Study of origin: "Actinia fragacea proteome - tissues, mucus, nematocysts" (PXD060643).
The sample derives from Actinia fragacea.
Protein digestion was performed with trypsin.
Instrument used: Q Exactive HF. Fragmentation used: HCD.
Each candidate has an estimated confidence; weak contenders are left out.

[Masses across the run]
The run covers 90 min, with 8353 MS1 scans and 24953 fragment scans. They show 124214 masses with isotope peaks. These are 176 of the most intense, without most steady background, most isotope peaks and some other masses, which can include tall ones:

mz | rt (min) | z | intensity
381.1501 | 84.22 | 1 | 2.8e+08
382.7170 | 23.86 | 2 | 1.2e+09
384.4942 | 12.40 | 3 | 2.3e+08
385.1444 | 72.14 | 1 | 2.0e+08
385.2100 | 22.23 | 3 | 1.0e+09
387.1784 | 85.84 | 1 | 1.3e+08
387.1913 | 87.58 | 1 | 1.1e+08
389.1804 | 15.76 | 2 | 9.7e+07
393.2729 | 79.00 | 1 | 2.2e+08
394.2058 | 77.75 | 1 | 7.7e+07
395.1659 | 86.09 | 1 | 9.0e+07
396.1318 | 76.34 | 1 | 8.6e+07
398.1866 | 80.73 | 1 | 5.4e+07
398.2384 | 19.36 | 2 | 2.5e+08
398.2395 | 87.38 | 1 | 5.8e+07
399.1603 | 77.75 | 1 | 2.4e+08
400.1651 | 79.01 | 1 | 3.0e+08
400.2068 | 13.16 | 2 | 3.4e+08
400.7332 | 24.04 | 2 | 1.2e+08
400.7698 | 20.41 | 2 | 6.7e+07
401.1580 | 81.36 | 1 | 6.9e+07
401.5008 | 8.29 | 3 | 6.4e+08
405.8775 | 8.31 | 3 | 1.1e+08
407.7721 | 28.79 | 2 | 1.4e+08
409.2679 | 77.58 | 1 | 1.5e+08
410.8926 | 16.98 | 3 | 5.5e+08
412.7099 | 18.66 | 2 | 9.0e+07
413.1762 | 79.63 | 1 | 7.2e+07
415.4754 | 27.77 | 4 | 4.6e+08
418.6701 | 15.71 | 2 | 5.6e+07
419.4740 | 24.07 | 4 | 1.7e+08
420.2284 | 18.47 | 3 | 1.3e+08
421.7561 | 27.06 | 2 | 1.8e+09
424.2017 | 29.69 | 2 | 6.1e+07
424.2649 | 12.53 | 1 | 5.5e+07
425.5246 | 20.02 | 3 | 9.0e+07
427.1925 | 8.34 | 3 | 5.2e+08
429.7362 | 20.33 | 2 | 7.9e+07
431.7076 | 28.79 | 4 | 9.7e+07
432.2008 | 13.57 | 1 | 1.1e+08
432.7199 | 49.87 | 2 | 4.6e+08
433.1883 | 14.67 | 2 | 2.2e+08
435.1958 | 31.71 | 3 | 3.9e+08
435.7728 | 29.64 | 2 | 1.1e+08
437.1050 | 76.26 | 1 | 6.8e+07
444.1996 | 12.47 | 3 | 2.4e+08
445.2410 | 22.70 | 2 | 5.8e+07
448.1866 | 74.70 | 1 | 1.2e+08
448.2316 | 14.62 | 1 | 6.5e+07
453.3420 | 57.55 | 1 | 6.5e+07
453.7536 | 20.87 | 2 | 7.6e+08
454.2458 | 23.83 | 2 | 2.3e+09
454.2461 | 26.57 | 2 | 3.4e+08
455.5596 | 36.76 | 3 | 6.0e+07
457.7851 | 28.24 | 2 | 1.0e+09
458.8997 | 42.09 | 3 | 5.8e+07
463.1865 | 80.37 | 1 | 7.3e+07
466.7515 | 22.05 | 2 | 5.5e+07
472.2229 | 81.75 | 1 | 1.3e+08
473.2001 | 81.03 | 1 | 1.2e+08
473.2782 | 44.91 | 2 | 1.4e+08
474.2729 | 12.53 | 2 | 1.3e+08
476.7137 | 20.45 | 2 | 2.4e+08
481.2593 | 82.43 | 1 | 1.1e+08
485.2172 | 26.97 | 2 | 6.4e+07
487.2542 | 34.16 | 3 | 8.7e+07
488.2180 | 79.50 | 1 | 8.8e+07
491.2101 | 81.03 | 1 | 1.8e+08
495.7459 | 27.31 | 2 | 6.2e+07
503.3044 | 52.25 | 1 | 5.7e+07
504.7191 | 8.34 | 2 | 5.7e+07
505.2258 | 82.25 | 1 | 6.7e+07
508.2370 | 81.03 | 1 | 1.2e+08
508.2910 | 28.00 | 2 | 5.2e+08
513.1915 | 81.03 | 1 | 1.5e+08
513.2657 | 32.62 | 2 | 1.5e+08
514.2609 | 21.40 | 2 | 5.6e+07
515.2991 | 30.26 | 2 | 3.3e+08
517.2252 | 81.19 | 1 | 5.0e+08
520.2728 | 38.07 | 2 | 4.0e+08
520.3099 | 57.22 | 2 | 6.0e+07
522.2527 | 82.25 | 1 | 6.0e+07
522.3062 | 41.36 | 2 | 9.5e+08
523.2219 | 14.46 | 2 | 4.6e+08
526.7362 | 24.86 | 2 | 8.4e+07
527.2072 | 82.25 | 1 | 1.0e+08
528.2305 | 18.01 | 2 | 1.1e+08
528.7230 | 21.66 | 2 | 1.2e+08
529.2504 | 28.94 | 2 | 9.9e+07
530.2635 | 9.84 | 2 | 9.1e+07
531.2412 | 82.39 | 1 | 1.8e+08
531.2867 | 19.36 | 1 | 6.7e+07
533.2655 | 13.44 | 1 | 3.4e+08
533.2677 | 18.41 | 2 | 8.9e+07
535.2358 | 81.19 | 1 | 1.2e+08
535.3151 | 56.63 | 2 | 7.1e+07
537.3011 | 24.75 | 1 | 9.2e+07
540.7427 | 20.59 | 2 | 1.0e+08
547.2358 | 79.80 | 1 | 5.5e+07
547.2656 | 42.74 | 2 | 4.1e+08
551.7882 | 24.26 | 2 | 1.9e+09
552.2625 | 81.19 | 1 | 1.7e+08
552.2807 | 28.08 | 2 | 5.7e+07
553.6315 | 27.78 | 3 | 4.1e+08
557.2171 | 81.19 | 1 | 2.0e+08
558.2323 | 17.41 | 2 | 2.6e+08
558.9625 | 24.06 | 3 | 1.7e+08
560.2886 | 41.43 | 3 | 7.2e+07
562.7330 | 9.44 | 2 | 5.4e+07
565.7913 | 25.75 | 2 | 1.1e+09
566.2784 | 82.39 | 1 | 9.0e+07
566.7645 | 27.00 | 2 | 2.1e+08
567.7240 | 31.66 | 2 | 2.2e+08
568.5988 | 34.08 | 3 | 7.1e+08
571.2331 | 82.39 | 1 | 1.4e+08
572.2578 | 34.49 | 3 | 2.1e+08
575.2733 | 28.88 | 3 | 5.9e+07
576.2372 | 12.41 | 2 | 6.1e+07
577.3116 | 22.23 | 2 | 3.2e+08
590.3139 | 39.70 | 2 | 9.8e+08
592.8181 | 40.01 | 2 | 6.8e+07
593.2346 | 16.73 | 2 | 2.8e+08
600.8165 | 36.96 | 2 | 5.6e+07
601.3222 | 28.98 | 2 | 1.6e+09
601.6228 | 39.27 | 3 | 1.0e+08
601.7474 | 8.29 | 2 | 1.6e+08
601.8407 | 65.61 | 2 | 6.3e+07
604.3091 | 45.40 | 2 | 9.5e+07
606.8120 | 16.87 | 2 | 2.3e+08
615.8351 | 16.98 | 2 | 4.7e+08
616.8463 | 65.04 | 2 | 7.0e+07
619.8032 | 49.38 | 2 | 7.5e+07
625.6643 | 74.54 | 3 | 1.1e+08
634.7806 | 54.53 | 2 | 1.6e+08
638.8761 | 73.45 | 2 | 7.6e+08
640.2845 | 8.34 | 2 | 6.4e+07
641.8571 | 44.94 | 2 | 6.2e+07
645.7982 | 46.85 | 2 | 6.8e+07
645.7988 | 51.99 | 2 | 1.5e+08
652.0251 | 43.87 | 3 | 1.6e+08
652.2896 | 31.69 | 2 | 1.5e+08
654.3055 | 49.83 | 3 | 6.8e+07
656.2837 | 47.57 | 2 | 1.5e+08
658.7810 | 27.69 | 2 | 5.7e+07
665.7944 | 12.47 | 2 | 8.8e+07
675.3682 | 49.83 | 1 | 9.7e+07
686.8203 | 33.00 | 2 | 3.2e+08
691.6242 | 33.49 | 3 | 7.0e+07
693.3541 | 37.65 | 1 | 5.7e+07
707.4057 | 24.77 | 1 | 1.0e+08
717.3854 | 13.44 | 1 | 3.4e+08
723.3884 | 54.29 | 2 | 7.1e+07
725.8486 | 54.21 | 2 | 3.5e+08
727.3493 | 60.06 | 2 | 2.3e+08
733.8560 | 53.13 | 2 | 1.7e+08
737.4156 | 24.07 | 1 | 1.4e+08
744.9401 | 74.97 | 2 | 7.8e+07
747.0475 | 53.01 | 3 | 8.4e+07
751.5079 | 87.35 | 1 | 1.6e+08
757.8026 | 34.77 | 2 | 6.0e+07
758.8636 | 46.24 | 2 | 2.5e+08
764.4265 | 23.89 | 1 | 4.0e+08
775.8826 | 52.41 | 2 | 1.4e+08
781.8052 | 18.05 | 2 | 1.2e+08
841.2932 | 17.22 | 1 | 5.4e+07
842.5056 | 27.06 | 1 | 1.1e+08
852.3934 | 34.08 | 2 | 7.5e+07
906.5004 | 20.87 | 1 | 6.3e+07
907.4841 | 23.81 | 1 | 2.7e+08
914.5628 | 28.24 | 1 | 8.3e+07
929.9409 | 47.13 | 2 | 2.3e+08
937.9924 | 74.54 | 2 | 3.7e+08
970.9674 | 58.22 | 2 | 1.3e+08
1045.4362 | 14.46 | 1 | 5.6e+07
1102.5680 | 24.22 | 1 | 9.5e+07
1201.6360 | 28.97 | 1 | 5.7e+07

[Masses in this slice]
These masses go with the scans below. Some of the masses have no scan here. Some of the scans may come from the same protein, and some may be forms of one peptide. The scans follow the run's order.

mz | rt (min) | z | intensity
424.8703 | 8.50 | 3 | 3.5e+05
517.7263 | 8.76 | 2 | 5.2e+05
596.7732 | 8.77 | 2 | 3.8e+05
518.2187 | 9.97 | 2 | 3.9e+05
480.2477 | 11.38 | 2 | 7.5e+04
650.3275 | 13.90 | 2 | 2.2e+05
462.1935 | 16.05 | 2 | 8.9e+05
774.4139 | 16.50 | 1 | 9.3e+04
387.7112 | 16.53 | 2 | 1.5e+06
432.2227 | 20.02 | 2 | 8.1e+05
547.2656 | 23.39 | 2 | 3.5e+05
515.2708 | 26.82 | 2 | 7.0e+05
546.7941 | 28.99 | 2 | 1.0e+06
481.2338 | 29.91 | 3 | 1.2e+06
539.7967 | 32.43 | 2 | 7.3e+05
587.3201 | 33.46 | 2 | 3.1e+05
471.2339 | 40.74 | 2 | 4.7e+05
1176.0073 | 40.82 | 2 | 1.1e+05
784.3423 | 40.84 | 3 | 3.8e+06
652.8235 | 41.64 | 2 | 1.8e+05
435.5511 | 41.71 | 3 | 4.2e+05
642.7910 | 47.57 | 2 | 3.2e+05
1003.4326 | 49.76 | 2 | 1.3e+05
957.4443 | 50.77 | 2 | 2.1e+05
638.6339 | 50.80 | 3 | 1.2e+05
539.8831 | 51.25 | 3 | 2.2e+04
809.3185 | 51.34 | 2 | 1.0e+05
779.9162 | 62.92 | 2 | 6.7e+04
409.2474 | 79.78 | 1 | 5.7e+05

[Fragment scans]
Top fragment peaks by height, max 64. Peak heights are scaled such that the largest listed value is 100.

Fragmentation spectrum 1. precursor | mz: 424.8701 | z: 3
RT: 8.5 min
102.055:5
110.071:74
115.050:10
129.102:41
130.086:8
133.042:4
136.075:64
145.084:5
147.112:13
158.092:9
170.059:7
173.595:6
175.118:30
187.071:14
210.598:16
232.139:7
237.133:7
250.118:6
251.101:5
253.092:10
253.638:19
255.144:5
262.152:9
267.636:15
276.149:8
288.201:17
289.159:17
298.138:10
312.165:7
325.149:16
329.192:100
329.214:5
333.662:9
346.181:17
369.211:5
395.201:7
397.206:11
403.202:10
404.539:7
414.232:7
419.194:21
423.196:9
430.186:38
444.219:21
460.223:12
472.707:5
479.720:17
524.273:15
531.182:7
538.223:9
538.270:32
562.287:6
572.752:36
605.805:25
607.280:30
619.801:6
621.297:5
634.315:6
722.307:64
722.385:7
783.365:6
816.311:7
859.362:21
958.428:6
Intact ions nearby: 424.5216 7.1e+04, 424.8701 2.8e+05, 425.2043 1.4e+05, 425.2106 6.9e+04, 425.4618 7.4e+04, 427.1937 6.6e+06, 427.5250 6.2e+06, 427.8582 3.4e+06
Call: KGEVHDYDGPR (prob. 99%)
Annotated peaks:
mz,ion
175.118,y1+
329.192,y3+
444.219,y4+
607.280,y5+
722.307,y6+
859.362,y7+
430.186,y7++
958.428,y8+
479.720,y8++
572.752,y10++
414.232,b4+
276.149,b5++
333.662,b6++
472.707,b8++
158.092,y1-NH3+
255.144,y2-NH3+
312.165,y3-NH3+
298.138,b3-NH3+
397.206,b4-NH3+
267.636,b5-NH3++
325.149,b6-NH3++
419.194,parent-NH3+++
187.071,internal GE
237.133,internal VH
253.092,internal HD
423.196,internal GEVH
531.182,internal HDYD
102.055,imm. E
110.071,imm. H
136.075,imm. Y

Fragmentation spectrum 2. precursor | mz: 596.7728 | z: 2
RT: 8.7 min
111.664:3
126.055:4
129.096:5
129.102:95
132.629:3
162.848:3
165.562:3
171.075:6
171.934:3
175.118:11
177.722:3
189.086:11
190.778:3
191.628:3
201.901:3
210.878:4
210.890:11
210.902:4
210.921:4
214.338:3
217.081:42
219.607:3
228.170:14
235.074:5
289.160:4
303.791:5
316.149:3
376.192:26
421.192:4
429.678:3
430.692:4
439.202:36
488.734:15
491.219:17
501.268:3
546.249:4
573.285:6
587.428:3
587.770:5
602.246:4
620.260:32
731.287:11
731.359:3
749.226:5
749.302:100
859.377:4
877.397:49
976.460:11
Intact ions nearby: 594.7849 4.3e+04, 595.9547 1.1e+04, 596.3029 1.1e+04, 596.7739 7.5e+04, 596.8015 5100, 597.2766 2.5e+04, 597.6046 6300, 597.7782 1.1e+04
Call: TDVKEEDSNR (prob. 99%)
Annotated peaks:
mz,ion
175.118,y1+
289.160,y2+
376.192,y3+
491.219,y4+
620.260,y5+
749.302,y6+
877.397,y7+
439.202,y7++
976.460,y8+
488.734,y8++
546.249,y9++
217.081,b2+
316.149,b3+
573.285,b5+
602.246,y5-H2O+
731.287,y6-H2O+
430.692,y7-NH3++
189.086,a2+
587.770,parent-H2O++
228.170,internal VK

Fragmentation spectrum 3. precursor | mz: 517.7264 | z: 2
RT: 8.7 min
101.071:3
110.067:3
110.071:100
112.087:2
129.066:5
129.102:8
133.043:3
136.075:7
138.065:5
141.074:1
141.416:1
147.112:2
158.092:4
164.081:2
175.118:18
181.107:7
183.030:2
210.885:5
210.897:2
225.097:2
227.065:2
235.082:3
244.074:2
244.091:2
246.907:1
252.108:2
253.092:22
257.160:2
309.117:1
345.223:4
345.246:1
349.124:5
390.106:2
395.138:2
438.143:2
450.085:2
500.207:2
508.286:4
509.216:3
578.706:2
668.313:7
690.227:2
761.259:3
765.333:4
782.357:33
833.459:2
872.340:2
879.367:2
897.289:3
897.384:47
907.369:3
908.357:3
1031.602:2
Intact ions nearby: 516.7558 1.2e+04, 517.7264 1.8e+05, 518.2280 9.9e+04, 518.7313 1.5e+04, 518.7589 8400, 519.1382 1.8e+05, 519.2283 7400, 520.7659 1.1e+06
Call: HDNC[Carbamidomethyl]YAVR (prob. 99%)
Annotated peaks:
mz,ion
175.118,y1+
345.223,y3+
508.286,y4+
668.313,y5+
782.357,y6+
897.384,y7+
253.092,b2+
690.227,b5+
761.259,b6+
158.092,y1-NH3+
257.160,y2-NH3+
765.333,y6-NH3+
879.367,y7-H2O+
235.082,b2-H2O+
349.124,b3-H2O+
225.097,a2+
509.216,parent-NH3++
390.106,internal DNC[Carbamidomethyl]
395.138,internal C[Carbamidomethyl]YA
438.143,internal NC[Carbamidomethyl]Y
110.071,imm. H
112.087,imm. R-NH3
133.043,imm. C(cam)
136.075,imm. Y

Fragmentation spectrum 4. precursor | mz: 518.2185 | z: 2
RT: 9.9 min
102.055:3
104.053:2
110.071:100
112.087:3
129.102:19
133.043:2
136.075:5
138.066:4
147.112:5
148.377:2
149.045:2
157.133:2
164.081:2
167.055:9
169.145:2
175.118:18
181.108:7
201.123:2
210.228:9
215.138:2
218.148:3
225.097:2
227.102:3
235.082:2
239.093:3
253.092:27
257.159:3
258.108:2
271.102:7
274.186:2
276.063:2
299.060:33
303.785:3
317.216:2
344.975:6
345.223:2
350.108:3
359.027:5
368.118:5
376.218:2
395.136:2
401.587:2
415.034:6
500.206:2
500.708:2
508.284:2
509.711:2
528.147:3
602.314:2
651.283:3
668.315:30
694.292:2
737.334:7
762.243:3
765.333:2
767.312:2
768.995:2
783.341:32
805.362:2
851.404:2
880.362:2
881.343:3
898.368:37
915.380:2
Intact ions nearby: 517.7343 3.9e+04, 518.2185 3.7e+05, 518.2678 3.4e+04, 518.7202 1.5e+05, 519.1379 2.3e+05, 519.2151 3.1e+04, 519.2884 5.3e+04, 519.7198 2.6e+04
Against scan 3, this peptide measures about 0.98 Da heavier. Shared peaks include scan 3's b2+, y1+, y3+, y4+ and y5+. Moved by the same mass: that scan's b6+ to 762.243, y6+ to 783.341, y7+ to 898.368.
Call: HDN[Deamidated]C[Carbamidomethyl]YAVR (prob. 99%)
Annotated peaks:
mz,ion
175.118,y1+
274.186,y2+
345.223,y3+
508.284,y4+
668.315,y5+
783.341,y6+
898.368,y7+
253.092,b2+
368.118,b3+
528.147,b4+
762.243,b6+
257.159,y2-NH3+
651.283,y5-NH3+
880.362,y7-H2O+
881.343,y7-NH3+
235.082,b2-H2O+
350.108,b3-H2O+
225.097,a2+
276.063,internal N[Deamidated]C[Carbamidomethyl]
395.136,internal C[Carbamidomethyl]YA
110.071,imm. H
112.087,imm. R-NH3
133.043,imm. C(cam)
136.075,imm. Y

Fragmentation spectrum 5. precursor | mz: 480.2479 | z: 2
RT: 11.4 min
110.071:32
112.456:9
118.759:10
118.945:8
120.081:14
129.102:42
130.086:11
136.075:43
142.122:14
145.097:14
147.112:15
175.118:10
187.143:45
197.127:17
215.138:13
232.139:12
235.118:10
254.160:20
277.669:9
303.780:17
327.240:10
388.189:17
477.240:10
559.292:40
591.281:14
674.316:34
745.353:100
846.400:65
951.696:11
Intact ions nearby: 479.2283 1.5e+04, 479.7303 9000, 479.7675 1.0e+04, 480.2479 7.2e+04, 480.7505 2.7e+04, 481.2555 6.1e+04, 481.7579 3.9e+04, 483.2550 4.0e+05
Call: ITADNNVGR (prob. 98%)
Annotated peaks:
mz,ion
175.118,y1+
232.139,y2+
559.292,y5+
674.316,y6+
745.353,y7+
846.400,y8+
215.138,b2+
197.127,b2-H2O+
187.143,a2+

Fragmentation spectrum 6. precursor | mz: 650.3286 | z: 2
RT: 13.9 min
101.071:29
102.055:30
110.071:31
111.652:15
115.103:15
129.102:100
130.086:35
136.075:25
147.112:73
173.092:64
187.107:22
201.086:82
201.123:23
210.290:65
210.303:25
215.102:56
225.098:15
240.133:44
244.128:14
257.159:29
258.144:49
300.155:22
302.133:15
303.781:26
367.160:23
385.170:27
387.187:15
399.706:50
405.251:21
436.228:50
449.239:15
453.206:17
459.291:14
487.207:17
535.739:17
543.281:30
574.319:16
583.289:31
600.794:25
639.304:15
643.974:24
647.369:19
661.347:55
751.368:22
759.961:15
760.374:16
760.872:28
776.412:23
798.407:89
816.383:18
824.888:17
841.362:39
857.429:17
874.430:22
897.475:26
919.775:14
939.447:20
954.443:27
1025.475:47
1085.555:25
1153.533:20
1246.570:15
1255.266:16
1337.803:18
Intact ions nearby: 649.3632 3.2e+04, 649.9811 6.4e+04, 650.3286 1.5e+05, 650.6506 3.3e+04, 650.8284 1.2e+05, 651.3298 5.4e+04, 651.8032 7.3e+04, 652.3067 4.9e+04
Call: unidentified

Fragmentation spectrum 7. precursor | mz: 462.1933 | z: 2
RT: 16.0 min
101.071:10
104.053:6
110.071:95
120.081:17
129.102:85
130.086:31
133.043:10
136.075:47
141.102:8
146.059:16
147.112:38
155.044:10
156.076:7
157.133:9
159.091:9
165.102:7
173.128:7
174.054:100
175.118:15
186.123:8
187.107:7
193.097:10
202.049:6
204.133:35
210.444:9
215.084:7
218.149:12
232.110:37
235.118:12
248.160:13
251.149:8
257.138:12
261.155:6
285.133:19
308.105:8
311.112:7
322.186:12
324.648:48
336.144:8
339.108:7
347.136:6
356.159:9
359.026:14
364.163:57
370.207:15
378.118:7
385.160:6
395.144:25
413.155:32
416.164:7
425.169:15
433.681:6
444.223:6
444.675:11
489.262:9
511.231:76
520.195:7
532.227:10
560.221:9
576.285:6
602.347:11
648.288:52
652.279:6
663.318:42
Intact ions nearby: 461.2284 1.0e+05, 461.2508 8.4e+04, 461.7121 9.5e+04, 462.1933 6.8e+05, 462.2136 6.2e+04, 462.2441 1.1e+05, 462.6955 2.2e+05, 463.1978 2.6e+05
Call: KDSNDC[Carbamidomethyl]GK (prob. 35%)
Annotated peaks:
mz,ion
147.112,y1+
204.133,y2+
364.163,y3+
560.221,b5+
129.102,y1-H2O+
130.086,y1-NH3+
186.123,y2-H2O+
187.107,y2-NH3+
347.136,y3-NH3+
133.043,imm. C(cam)

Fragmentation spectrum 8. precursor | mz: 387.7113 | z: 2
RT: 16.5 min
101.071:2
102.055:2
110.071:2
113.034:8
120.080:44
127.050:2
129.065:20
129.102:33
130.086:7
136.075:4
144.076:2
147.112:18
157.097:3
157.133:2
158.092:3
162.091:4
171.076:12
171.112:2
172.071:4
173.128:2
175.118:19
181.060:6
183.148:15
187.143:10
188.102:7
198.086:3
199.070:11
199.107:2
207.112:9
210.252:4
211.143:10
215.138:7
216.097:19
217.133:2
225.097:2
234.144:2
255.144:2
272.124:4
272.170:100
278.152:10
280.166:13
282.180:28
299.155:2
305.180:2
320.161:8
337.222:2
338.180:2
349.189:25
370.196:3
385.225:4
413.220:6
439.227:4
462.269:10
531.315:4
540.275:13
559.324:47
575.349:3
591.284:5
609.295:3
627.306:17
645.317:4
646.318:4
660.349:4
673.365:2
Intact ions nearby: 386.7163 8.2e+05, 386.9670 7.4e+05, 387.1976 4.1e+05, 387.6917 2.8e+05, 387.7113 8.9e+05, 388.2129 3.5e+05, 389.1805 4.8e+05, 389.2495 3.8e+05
Call: TNPIAMK (prob. 99%)
Annotated peaks:
mz,ion
147.112,y1+
278.152,y2+
349.189,y3+
462.269,y4+
559.324,y5+
280.166,y5++
673.365,y6+
216.097,b2+
129.102,y1-H2O+
130.086,y1-NH3+
198.086,b2-H2O+
199.070,b2-NH3+
188.102,a2+
282.180,internal PIA
413.220,internal PIAM

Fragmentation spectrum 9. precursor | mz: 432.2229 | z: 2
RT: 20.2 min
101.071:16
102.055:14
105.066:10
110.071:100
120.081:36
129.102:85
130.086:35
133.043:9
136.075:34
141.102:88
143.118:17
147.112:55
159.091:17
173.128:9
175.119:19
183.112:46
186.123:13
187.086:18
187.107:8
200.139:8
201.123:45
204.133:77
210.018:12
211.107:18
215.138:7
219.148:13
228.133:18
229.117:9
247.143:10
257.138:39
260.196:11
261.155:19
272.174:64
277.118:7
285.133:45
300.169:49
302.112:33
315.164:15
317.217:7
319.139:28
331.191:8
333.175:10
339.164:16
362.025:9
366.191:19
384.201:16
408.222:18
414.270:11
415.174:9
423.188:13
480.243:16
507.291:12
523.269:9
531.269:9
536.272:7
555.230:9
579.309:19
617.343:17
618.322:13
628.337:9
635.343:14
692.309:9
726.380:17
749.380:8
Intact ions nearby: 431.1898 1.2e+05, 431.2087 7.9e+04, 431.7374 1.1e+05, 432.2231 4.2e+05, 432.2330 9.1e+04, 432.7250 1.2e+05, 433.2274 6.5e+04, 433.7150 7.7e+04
Call: HFVFEGK (prob. 99%)
Annotated peaks:
mz,ion
147.112,y1+
204.133,y2+
333.175,y3+
480.243,y4+
579.309,y5+
726.380,y6+
285.133,b2+
384.201,b3+
531.269,b4+
129.102,y1-H2O+
130.086,y1-NH3+
186.123,y2-H2O+
187.107,y2-NH3+
315.164,y3-H2O+
366.191,b3-H2O+
257.138,a2+
102.055,imm. E
110.071,imm. H
120.081,imm. F

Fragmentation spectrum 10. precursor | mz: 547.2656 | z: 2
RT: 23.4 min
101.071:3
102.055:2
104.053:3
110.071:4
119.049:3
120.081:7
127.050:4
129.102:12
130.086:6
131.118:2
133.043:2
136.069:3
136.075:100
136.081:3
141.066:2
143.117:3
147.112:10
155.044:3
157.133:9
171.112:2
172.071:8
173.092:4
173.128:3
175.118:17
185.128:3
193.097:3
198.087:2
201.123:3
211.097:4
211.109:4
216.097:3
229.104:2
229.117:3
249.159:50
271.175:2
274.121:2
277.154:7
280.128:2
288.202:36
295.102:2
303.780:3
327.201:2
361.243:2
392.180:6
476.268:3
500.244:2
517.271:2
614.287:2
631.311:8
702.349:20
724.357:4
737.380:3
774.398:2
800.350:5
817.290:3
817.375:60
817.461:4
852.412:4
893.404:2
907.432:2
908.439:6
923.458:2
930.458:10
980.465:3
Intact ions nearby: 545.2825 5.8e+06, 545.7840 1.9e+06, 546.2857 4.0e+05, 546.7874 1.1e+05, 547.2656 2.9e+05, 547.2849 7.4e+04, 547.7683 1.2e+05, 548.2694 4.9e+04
Call: YLDANNDIR (prob. 99%)
Annotated peaks:
mz,ion
175.118,y1+
288.202,y2+
517.271,y4+
631.311,y5+
702.349,y6+
817.375,y7+
930.458,y8+
277.154,b2+
392.180,b3+
271.175,y2-NH3+
500.244,y4-NH3+
614.287,y5-NH3+
800.350,y7-NH3+
249.159,a2+
201.123,internal LD-CO
229.117,internal LD
136.075,imm. Y

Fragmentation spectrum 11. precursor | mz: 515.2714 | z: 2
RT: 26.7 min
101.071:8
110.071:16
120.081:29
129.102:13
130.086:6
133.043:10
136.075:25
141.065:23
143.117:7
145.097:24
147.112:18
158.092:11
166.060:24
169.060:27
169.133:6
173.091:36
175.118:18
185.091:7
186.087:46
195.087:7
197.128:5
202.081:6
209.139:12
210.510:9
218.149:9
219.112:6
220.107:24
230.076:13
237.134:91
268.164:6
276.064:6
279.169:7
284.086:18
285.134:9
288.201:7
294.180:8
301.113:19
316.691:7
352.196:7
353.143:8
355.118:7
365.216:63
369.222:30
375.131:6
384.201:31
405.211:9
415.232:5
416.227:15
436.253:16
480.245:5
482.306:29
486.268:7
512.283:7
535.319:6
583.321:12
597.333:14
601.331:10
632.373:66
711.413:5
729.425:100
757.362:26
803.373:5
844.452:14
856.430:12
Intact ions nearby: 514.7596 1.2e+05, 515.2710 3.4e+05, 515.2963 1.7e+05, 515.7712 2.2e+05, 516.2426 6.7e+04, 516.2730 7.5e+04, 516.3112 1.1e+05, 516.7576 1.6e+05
Call: ANDPPVAFAK (prob. 99%)
Annotated peaks:
mz,ion
147.112,y1+
218.149,y2+
365.216,y3+
436.253,y4+
535.319,y5+
268.164,y5++
632.373,y6+
316.691,y6++
729.425,y7+
844.452,y8+
186.087,b2+
301.113,b3+
129.102,y1-H2O+
130.086,y1-NH3+
169.060,b2-NH3+
284.086,b3-NH3+
158.092,a2+
169.133,internal PV-CO
197.128,internal PV
202.081,internal ND-CO
219.112,internal AF
230.076,internal ND
294.180,internal PPV
415.232,internal PVAF
486.268,internal PVAFA
512.283,internal PPVAF
583.321,internal PPVAFA
120.081,imm. F

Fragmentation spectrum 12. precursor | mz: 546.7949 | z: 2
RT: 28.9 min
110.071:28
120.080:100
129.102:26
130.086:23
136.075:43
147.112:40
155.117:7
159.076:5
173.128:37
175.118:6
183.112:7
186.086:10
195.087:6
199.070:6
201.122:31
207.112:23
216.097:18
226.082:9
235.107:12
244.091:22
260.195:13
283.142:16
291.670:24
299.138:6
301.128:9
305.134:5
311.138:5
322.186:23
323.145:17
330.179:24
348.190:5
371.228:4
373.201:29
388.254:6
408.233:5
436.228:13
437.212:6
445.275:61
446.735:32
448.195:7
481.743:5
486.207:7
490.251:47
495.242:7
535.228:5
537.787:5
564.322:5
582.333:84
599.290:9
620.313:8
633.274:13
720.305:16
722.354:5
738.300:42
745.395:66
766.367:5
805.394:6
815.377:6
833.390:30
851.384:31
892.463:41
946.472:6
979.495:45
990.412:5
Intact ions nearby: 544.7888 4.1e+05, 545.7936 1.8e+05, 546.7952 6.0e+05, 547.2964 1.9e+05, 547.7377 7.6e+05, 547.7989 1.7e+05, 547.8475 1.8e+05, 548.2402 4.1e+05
Call: LSFYHGQIK (prob. 99%)
Annotated peaks:
mz,ion
147.112,y1+
260.195,y2+
388.254,y3+
445.275,y4+
582.333,y5+
291.670,y5++
745.395,y6+
373.201,y6++
892.463,y7+
446.735,y7++
979.495,y8+
490.251,y8++
201.122,b2+
348.190,b3+
833.390,b7+
946.472,b8+
129.102,y1-H2O+
130.086,y1-NH3+
371.228,y3-NH3+
183.112,b2-H2O+
330.179,b3-H2O+
815.377,b7-H2O+
173.128,a2+
805.394,a7+
537.787,parent-H2O++
186.086,internal GQ
195.087,internal HG
207.112,internal SF-CO
235.107,internal SF
283.142,internal FY-CO
301.128,internal YH
311.138,internal FY
323.145,internal HGQ
436.228,internal HGQI
448.195,internal FYH
486.207,internal YHGQ
535.228,internal SFYH
110.071,imm. H
120.080,imm. F
136.075,imm. Y

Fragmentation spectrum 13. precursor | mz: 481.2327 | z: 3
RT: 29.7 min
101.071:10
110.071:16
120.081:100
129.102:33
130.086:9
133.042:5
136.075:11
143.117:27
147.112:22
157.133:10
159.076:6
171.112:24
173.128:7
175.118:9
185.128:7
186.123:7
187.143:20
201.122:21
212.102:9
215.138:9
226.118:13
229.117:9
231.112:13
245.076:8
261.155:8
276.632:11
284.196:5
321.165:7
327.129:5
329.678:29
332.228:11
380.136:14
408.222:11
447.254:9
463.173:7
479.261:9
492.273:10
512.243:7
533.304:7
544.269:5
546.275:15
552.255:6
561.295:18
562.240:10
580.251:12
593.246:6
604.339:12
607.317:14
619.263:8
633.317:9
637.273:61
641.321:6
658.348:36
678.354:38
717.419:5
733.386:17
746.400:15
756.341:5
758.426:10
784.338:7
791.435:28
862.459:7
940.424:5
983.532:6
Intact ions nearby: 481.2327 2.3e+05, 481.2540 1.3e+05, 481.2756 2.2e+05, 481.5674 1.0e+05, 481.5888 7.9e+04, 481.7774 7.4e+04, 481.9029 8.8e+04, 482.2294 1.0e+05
Call: C[Pyro-carbamidomethyl]VHTVGFPNDGKK (prob. 70%)
Annotated peaks:
mz,ion
147.112,y1+
332.228,y3+
447.254,y4+
561.295,y5+
658.348,y6+
329.678,y6++
380.136,b3+
580.251,b5+
637.273,b6+
784.338,b7+
129.102,y1-H2O+
130.086,y1-NH3+
544.269,y5-NH3+
641.321,y6-NH3+
321.165,y6-NH3++
463.173,b4-H2O+
562.240,b5-H2O+
619.263,b6-H2O+
552.255,a5+
756.341,a7+
173.128,internal TV-CO
186.123,internal GK
201.122,internal TV
212.102,internal PN
327.129,internal PND
512.243,internal PNDGK
110.071,imm. H
120.081,imm. F

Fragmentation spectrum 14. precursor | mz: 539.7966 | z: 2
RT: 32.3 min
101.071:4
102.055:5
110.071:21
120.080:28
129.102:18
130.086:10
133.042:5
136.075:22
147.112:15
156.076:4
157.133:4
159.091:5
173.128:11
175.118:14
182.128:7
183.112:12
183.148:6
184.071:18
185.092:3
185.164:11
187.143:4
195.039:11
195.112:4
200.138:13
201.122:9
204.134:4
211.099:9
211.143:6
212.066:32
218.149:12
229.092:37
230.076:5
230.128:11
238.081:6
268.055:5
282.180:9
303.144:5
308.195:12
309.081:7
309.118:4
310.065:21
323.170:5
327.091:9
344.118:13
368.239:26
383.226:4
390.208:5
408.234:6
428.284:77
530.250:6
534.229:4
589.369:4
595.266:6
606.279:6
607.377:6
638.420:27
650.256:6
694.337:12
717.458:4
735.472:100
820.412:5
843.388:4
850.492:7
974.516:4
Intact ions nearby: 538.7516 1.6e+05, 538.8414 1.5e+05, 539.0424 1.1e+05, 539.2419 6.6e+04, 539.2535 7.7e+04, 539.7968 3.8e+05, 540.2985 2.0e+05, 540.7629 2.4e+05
Call: NNDPPIPLAK (prob. 99%)
Annotated peaks:
mz,ion
147.112,y1+
218.149,y2+
428.284,y4+
638.420,y6+
735.472,y7+
368.239,y7++
850.492,y8+
229.092,b2+
344.118,b3+
129.102,y1-H2O+
130.086,y1-NH3+
200.138,y2-H2O+
201.122,y2-NH3+
212.066,b2-NH3+
327.091,b3-NH3+
183.148,internal PI-CO
195.112,internal PP
211.143,internal PI
230.076,internal ND
282.180,internal PLA
308.195,internal PPI
589.369,internal PPIPLA

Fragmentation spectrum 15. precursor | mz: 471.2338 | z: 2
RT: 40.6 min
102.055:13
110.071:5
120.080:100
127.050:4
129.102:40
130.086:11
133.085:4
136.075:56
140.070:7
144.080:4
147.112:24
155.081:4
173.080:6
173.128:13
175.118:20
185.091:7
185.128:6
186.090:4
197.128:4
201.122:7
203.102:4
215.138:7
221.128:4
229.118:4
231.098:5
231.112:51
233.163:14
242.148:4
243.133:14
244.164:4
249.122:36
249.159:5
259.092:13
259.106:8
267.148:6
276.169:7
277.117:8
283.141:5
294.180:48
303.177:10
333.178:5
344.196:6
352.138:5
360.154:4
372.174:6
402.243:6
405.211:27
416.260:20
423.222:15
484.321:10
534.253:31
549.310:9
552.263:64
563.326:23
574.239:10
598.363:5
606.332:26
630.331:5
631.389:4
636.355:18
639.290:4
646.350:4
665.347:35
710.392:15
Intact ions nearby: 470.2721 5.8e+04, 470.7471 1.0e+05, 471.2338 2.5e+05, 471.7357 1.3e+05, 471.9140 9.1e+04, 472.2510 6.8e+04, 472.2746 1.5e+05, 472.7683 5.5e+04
Call: EFIEEFK (prob. 99%)
Annotated peaks:
mz,ion
147.112,y1+
294.180,y2+
423.222,y3+
552.263,y4+
665.347,y5+
333.178,y5++
277.117,b2+
129.102,y1-H2O+
130.086,y1-NH3+
276.169,y2-H2O+
405.211,y3-H2O+
534.253,y4-H2O+
259.106,b2-H2O+
102.055,a1+
249.122,a2+
215.138,internal IE-CO
231.098,internal EE-CO
243.133,internal IE
259.092,internal EE
372.174,internal IEE
120.080,imm. F

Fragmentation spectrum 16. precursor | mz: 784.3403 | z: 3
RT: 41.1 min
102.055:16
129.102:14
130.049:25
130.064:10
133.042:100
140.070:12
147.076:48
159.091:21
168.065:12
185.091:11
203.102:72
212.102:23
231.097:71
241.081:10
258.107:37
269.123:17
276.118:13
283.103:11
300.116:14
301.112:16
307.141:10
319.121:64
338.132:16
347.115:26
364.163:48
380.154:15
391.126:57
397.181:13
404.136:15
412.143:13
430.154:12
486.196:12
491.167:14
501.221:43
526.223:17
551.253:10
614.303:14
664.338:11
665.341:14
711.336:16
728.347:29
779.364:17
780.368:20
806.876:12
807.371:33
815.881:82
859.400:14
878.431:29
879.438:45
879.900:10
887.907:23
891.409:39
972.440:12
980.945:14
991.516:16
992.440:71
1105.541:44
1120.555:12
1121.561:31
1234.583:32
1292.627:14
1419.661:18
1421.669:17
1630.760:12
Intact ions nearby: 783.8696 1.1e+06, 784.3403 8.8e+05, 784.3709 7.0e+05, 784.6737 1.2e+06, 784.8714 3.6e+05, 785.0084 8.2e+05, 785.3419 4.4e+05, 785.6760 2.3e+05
Call: TEC[Carbamidomethyl]WGSPNGQEITYNLHGC[Carbamidomethyl]K (prob. 99%)
Annotated peaks:
mz,ion
307.141,y2+
364.163,y3+
501.221,y4+
614.303,y5+
728.347,y6+
891.409,y7+
1105.541,y9+
1234.583,y10+
1419.661,y12+
1630.760,y14+
815.881,y14++
859.400,y15++
887.907,y16++
980.945,y17++
231.097,b2+
391.126,b3+
129.102,y1-H2O+
806.876,y14-H2O++
807.371,y14-NH3++
972.440,y17-NH3++
203.102,a2+
185.091,internal SP
212.102,internal PN
258.107,internal QE
269.123,internal PNG
319.121,internal C[Carbamidomethyl]W-CO
347.115,internal C[Carbamidomethyl]W
397.181,internal PNGQ
404.136,internal C[Carbamidomethyl]WG
491.167,internal C[Carbamidomethyl]WGS
526.223,internal PNGQE
102.055,imm. E
133.042,imm. C(cam)
159.091,imm. W

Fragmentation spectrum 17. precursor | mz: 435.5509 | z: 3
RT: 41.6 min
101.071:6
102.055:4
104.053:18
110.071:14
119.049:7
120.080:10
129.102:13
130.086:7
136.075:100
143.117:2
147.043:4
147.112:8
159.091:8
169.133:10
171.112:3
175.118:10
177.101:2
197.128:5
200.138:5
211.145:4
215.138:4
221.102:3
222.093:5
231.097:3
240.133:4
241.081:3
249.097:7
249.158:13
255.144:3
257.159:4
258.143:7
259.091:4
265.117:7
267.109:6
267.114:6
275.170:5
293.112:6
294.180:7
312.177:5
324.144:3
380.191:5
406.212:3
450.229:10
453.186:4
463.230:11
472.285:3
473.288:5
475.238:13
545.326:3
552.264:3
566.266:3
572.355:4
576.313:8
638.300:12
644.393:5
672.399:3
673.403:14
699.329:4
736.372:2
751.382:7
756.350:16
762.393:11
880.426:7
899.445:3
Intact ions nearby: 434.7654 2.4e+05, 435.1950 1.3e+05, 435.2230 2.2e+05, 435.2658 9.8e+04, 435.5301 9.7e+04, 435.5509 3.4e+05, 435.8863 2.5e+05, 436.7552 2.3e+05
Call: YLEHWLGMQK (prob. 99%)
Annotated peaks:
mz,ion
147.112,y1+
275.170,y2+
406.212,y3+
463.230,y4+
576.313,y5+
762.393,y6+
899.445,b7+
450.229,b7++
129.102,y1-H2O+
130.086,y1-NH3+
257.159,y2-H2O+
258.143,y2-NH3+
249.158,a2+
143.117,internal LG-CO
171.112,internal LG
249.097,internal EH-H2O
267.109,internal EH
324.144,internal HW
380.191,internal LEH
453.186,internal EHW
566.266,internal LEHW
101.071,imm. Q
102.055,imm. E
104.053,imm. M
110.071,imm. H
136.075,imm. Y
159.091,imm. W

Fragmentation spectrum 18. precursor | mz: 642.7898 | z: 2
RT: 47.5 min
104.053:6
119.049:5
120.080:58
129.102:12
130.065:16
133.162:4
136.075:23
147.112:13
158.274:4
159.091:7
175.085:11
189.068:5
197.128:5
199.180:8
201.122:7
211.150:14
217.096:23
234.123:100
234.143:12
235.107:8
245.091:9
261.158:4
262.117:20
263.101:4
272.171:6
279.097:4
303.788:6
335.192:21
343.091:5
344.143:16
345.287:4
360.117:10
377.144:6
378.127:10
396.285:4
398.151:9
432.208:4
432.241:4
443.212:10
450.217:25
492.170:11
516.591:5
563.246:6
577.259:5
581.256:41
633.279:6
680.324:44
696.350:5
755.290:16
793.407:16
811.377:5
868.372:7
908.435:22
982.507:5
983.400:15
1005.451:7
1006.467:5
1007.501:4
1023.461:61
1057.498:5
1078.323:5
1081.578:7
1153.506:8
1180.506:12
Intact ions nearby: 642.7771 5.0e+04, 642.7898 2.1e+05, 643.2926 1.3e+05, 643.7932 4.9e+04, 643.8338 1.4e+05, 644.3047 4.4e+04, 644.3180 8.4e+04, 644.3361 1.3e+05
Call: NFDDIVMDTSK (prob. 99%)
Annotated peaks:
mz,ion
147.112,y1+
234.143,y2+
335.192,y3+
450.217,y4+
581.256,y5+
680.324,y6+
793.407,y7+
908.435,y8+
1023.461,y9+
262.117,b2+
377.144,b3+
492.170,b4+
129.102,y1-H2O+
432.208,y4-H2O+
563.246,y5-H2O+
1005.451,y9-H2O+
1153.506,y10-NH3+
577.259,y10-NH3++
245.091,b2-NH3+
360.117,b3-NH3+
234.123,a2+
235.107,internal FD-CO
263.101,internal FD
344.143,internal DDI
378.127,internal FDD
443.212,internal DDIV
104.053,imm. M
120.080,imm. F

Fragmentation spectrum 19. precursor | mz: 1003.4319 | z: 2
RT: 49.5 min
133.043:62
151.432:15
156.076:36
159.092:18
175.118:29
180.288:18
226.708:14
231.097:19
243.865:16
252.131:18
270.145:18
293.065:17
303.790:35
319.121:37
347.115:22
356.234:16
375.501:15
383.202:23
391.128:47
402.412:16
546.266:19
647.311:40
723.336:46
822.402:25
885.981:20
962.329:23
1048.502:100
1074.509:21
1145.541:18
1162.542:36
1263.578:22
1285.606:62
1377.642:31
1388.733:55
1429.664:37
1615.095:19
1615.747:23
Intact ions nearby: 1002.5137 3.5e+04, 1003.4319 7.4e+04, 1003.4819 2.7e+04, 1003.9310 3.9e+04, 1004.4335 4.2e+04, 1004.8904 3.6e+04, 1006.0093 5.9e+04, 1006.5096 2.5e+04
Relative to scan 16, the neutral mass is about 345.15 Da lighter. Recurring here: scan 16's b2+ and b3+. Shifted by that mass: scan 16's y4+ to 156.076 (y1+ here), y6+ to 383.202 (y3+ here), y7+ to 546.266 (y4+ here), y12+ to 1074.509 (y9+ here), y14+ to 1285.606 (y11+ here).
Call: TEC[Carbamidomethyl]WGSPNGQEITYNLH (prob. 99%)
Annotated peaks:
mz,ion
156.076,y1+
383.202,y3+
546.266,y4+
647.311,y5+
1074.509,y9+
1285.606,y11+
1429.664,y13+
1615.747,y14+
231.097,b2+
391.128,b3+
133.043,imm. C(cam)
159.092,imm. W

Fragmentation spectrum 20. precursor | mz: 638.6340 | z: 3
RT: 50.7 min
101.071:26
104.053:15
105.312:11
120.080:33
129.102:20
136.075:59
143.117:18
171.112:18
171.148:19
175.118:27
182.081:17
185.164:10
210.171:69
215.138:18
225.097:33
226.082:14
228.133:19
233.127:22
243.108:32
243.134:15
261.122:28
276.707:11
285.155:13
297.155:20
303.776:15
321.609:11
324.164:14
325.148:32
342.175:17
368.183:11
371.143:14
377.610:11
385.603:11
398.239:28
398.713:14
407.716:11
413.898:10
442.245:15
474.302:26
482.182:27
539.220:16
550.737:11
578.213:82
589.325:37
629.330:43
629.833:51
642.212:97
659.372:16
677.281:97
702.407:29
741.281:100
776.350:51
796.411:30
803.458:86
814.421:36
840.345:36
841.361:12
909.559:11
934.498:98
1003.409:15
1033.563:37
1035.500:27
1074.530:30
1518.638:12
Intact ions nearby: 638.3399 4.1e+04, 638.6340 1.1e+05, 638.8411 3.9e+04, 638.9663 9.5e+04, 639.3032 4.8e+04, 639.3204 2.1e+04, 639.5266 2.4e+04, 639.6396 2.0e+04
Call: IGVQITDSPYVVC[Carbamidomethyl]C[Carbamidomethyl]M[Oxidation]R (prob. 99%)
Annotated peaks:
mz,ion
175.118,y1+
482.182,y3+
642.212,y4+
321.609,y4++
741.281,y5+
371.143,y5++
840.345,y6+
1003.409,y7+
550.737,y8++
171.112,b2+
398.239,b4+
814.421,b8+
1074.530,b10+
578.213,y4-CH4SO+
677.281,y5-CH4SO+
776.350,y6-CH4SO+
796.411,b8-H2O+
143.117,a2+
285.155,internal GVQ
101.071,imm. Q
104.053,imm. M
136.075,imm. Y

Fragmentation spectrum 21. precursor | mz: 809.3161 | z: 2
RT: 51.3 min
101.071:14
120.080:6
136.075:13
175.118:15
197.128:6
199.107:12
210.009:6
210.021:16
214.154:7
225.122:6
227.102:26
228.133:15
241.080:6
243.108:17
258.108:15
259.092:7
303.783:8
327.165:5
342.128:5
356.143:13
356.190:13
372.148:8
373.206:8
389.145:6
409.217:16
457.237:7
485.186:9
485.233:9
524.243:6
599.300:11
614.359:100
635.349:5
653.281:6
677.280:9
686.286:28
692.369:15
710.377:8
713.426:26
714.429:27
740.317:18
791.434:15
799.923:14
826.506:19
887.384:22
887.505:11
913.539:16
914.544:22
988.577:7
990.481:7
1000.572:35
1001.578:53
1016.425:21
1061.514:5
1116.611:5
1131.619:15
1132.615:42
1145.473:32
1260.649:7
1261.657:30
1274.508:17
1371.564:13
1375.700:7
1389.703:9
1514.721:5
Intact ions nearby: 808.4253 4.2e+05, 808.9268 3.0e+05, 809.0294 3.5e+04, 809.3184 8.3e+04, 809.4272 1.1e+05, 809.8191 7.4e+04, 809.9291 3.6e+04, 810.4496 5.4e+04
Call: MDPEEEFSEDSFR (prob. 99%)
Annotated peaks:
mz,ion
175.118,y1+
409.217,y3+
524.243,y4+
653.281,y5+
740.317,y6+
887.384,y7+
1016.425,y8+
1145.473,y9+
1274.508,y10+
1371.564,y11+
686.286,y11++
677.280,y11-H2O++
342.128,internal DPE
356.143,internal PEE
485.186,internal PEEE
120.080,imm. F

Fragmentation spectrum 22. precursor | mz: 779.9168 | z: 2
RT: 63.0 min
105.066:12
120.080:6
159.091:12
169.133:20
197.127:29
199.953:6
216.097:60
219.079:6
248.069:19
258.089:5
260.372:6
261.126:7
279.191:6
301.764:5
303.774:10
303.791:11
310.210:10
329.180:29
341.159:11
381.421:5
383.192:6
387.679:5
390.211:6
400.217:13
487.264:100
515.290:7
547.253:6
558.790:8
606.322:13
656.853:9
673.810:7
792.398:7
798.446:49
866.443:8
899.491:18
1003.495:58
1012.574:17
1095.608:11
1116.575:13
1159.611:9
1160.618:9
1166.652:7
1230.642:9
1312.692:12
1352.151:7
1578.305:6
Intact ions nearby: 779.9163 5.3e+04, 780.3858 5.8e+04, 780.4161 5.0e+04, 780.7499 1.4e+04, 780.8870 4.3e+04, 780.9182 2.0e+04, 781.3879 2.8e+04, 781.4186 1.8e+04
Call: TNLAM[Oxidation]LTPTIPGWK (prob. 99%)
Annotated peaks:
mz,ion
390.211,y3+
487.264,y4+
798.446,y7+
899.491,y8+
1012.574,y9+
1159.611,y10+
1230.642,y11+
216.097,b2+
329.180,b3+
400.217,b4+
547.253,b5+
1095.608,y10-CH4SO+
1166.652,y11-CH4SO+
383.192,b4-NH3+
219.079,internal AM[Oxidation]
261.126,internal M[Oxidation]L
341.159,internal PGW
159.091,imm. W
1160.618,y10+ iso1
Likely interfering peptide: SC[Carbamidomethyl]PVLPNWPFNTK (2+, m/z 780.38): b2+ 248.069, y5+ 606.322, y6+ 792.398, y8+ 1003.495, y9+ 1116.575, y11+ 1312.692

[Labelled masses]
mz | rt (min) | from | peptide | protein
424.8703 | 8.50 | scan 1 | KGEVHDYDGPR | Protein disulfide-isomerase (A0A6P8IJX6)
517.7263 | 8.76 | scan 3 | HDNC[Carbamidomethyl]YAVR | phosphoenolpyruvate carboxykinase (GTP) (A0A6P8IMW7)
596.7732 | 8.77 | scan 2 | TDVKEEDSNR | Uncharacterized protein LOC116286621 (A0A6P8GZW3)
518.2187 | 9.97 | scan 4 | HDN[Deamidated]C[Carbamidomethyl]YAVR | phosphoenolpyruvate carboxykinase (GTP) (A0A6P8IMW7)
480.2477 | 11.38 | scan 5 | ITADNNVGR | Eukaryotic translation initiation factor 3 subunit F (A0A6P8IJ43)
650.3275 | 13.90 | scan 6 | unknown | -
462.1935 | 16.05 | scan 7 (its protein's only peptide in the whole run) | KDSNDC[Carbamidomethyl]GK (only a guess) | A disintegrin and metalloproteinase with thrombospondin motifs 6-like (A0A6P8HZR2), if the peptide is right (rests on one peptide)
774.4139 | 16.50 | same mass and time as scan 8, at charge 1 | TNPIAMK | phosphoenolpyruvate carboxykinase (GTP) (A0A6P8IMW7)
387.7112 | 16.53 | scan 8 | TNPIAMK | phosphoenolpyruvate carboxykinase (GTP) (A0A6P8IMW7)
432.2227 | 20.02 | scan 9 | HFVFEGK | Protein disulfide-isomerase (A0A6P8IJX6)
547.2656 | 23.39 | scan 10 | YLDANNDIR | Protein disulfide-isomerase (A0A6P8IJX6)
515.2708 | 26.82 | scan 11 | ANDPPVAFAK | Protein disulfide-isomerase (A0A6P8IJX6)
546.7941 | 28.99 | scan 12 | LSFYHGQIK | Uncharacterized protein LOC116286621 (A0A6P8GZW3)
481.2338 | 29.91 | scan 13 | C[Pyro-carbamidomethyl]VHTVGFPNDGKK (uncertain) | phosphoenolpyruvate carboxykinase (GTP) (A0A6P8IMW7), if the peptide is right
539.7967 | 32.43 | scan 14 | NNDPPIPLAK | Protein disulfide-isomerase (A0A6P8IJX6)
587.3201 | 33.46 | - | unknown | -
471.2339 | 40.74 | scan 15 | EFIEEFK | Protein disulfide-isomerase (A0A6P8IJX6)
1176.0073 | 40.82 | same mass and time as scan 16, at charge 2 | TEC[Carbamidomethyl]WGSPNGQEITYNLHGC[Carbamidomethyl]K | Uncharacterized protein LOC116286621 (A0A6P8GZW3)
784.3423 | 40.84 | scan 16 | TEC[Carbamidomethyl]WGSPNGQEITYNLHGC[Carbamidomethyl]K | Uncharacterized protein LOC116286621 (A0A6P8GZW3)
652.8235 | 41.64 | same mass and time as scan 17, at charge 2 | YLEHWLGMQK | phosphoenolpyruvate carboxykinase (GTP) (A0A6P8IMW7)
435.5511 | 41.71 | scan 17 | YLEHWLGMQK | phosphoenolpyruvate carboxykinase (GTP) (A0A6P8IMW7)
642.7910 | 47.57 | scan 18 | NFDDIVMDTSK | Protein disulfide-isomerase (A0A6P8IJX6)
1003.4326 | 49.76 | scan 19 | TEC[Carbamidomethyl]WGSPNGQEITYNLH | Uncharacterized protein LOC116286621 (A0A6P8GZW3)
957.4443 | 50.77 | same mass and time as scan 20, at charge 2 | IGVQITDSPYVVC[Carbamidomethyl]C[Carbamidomethyl]M[Oxidation]R | phosphoenolpyruvate carboxykinase (GTP) (A0A6P8IMW7)
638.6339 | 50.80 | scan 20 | IGVQITDSPYVVC[Carbamidomethyl]C[Carbamidomethyl]M[Oxidation]R | phosphoenolpyruvate carboxykinase (GTP) (A0A6P8IMW7)
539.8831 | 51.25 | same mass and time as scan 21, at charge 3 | MDPEEEFSEDSFR | Protein disulfide-isomerase (A0A6P8IJX6)
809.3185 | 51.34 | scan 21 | MDPEEEFSEDSFR | Protein disulfide-isomerase (A0A6P8IJX6)
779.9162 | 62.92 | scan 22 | TNLAM[Oxidation]LTPTIPGWK | phosphoenolpyruvate carboxykinase (GTP) (A0A6P8IMW7)
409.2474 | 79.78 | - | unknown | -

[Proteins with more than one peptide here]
- Scans 1, 9, 10, 11, 14, 15, 18 and 21: 8 peptides of Protein disulfide-isomerase (LOC116301764, A0A6P8IJX6, Actinia tenebrosa). These scans cover residues 108-117, 143-153, 223-232, 321-329, 369-375, 485-504 and 532-542 of its 641 residues.
- Scans 2, 12, 16 and 19: 4 peptides of Uncharacterized protein LOC116286621 (LOC116286621, A0A6P8GZW3, Actinia tenebrosa). These scans cover residues 111-120, 161-169 and 202-221 of its 279 residues.
- Scans 3, 4, 8, 17, 20 and 22: 5 peptides of phosphoenolpyruvate carboxykinase (GTP) (LOC116303070, A0A6P8IMW7, Actinia tenebrosa). These scans cover residues 93-100, 178-193, 314-327, 366-372 and 515-524 of its 644 residues. Scan 13 may belong here too.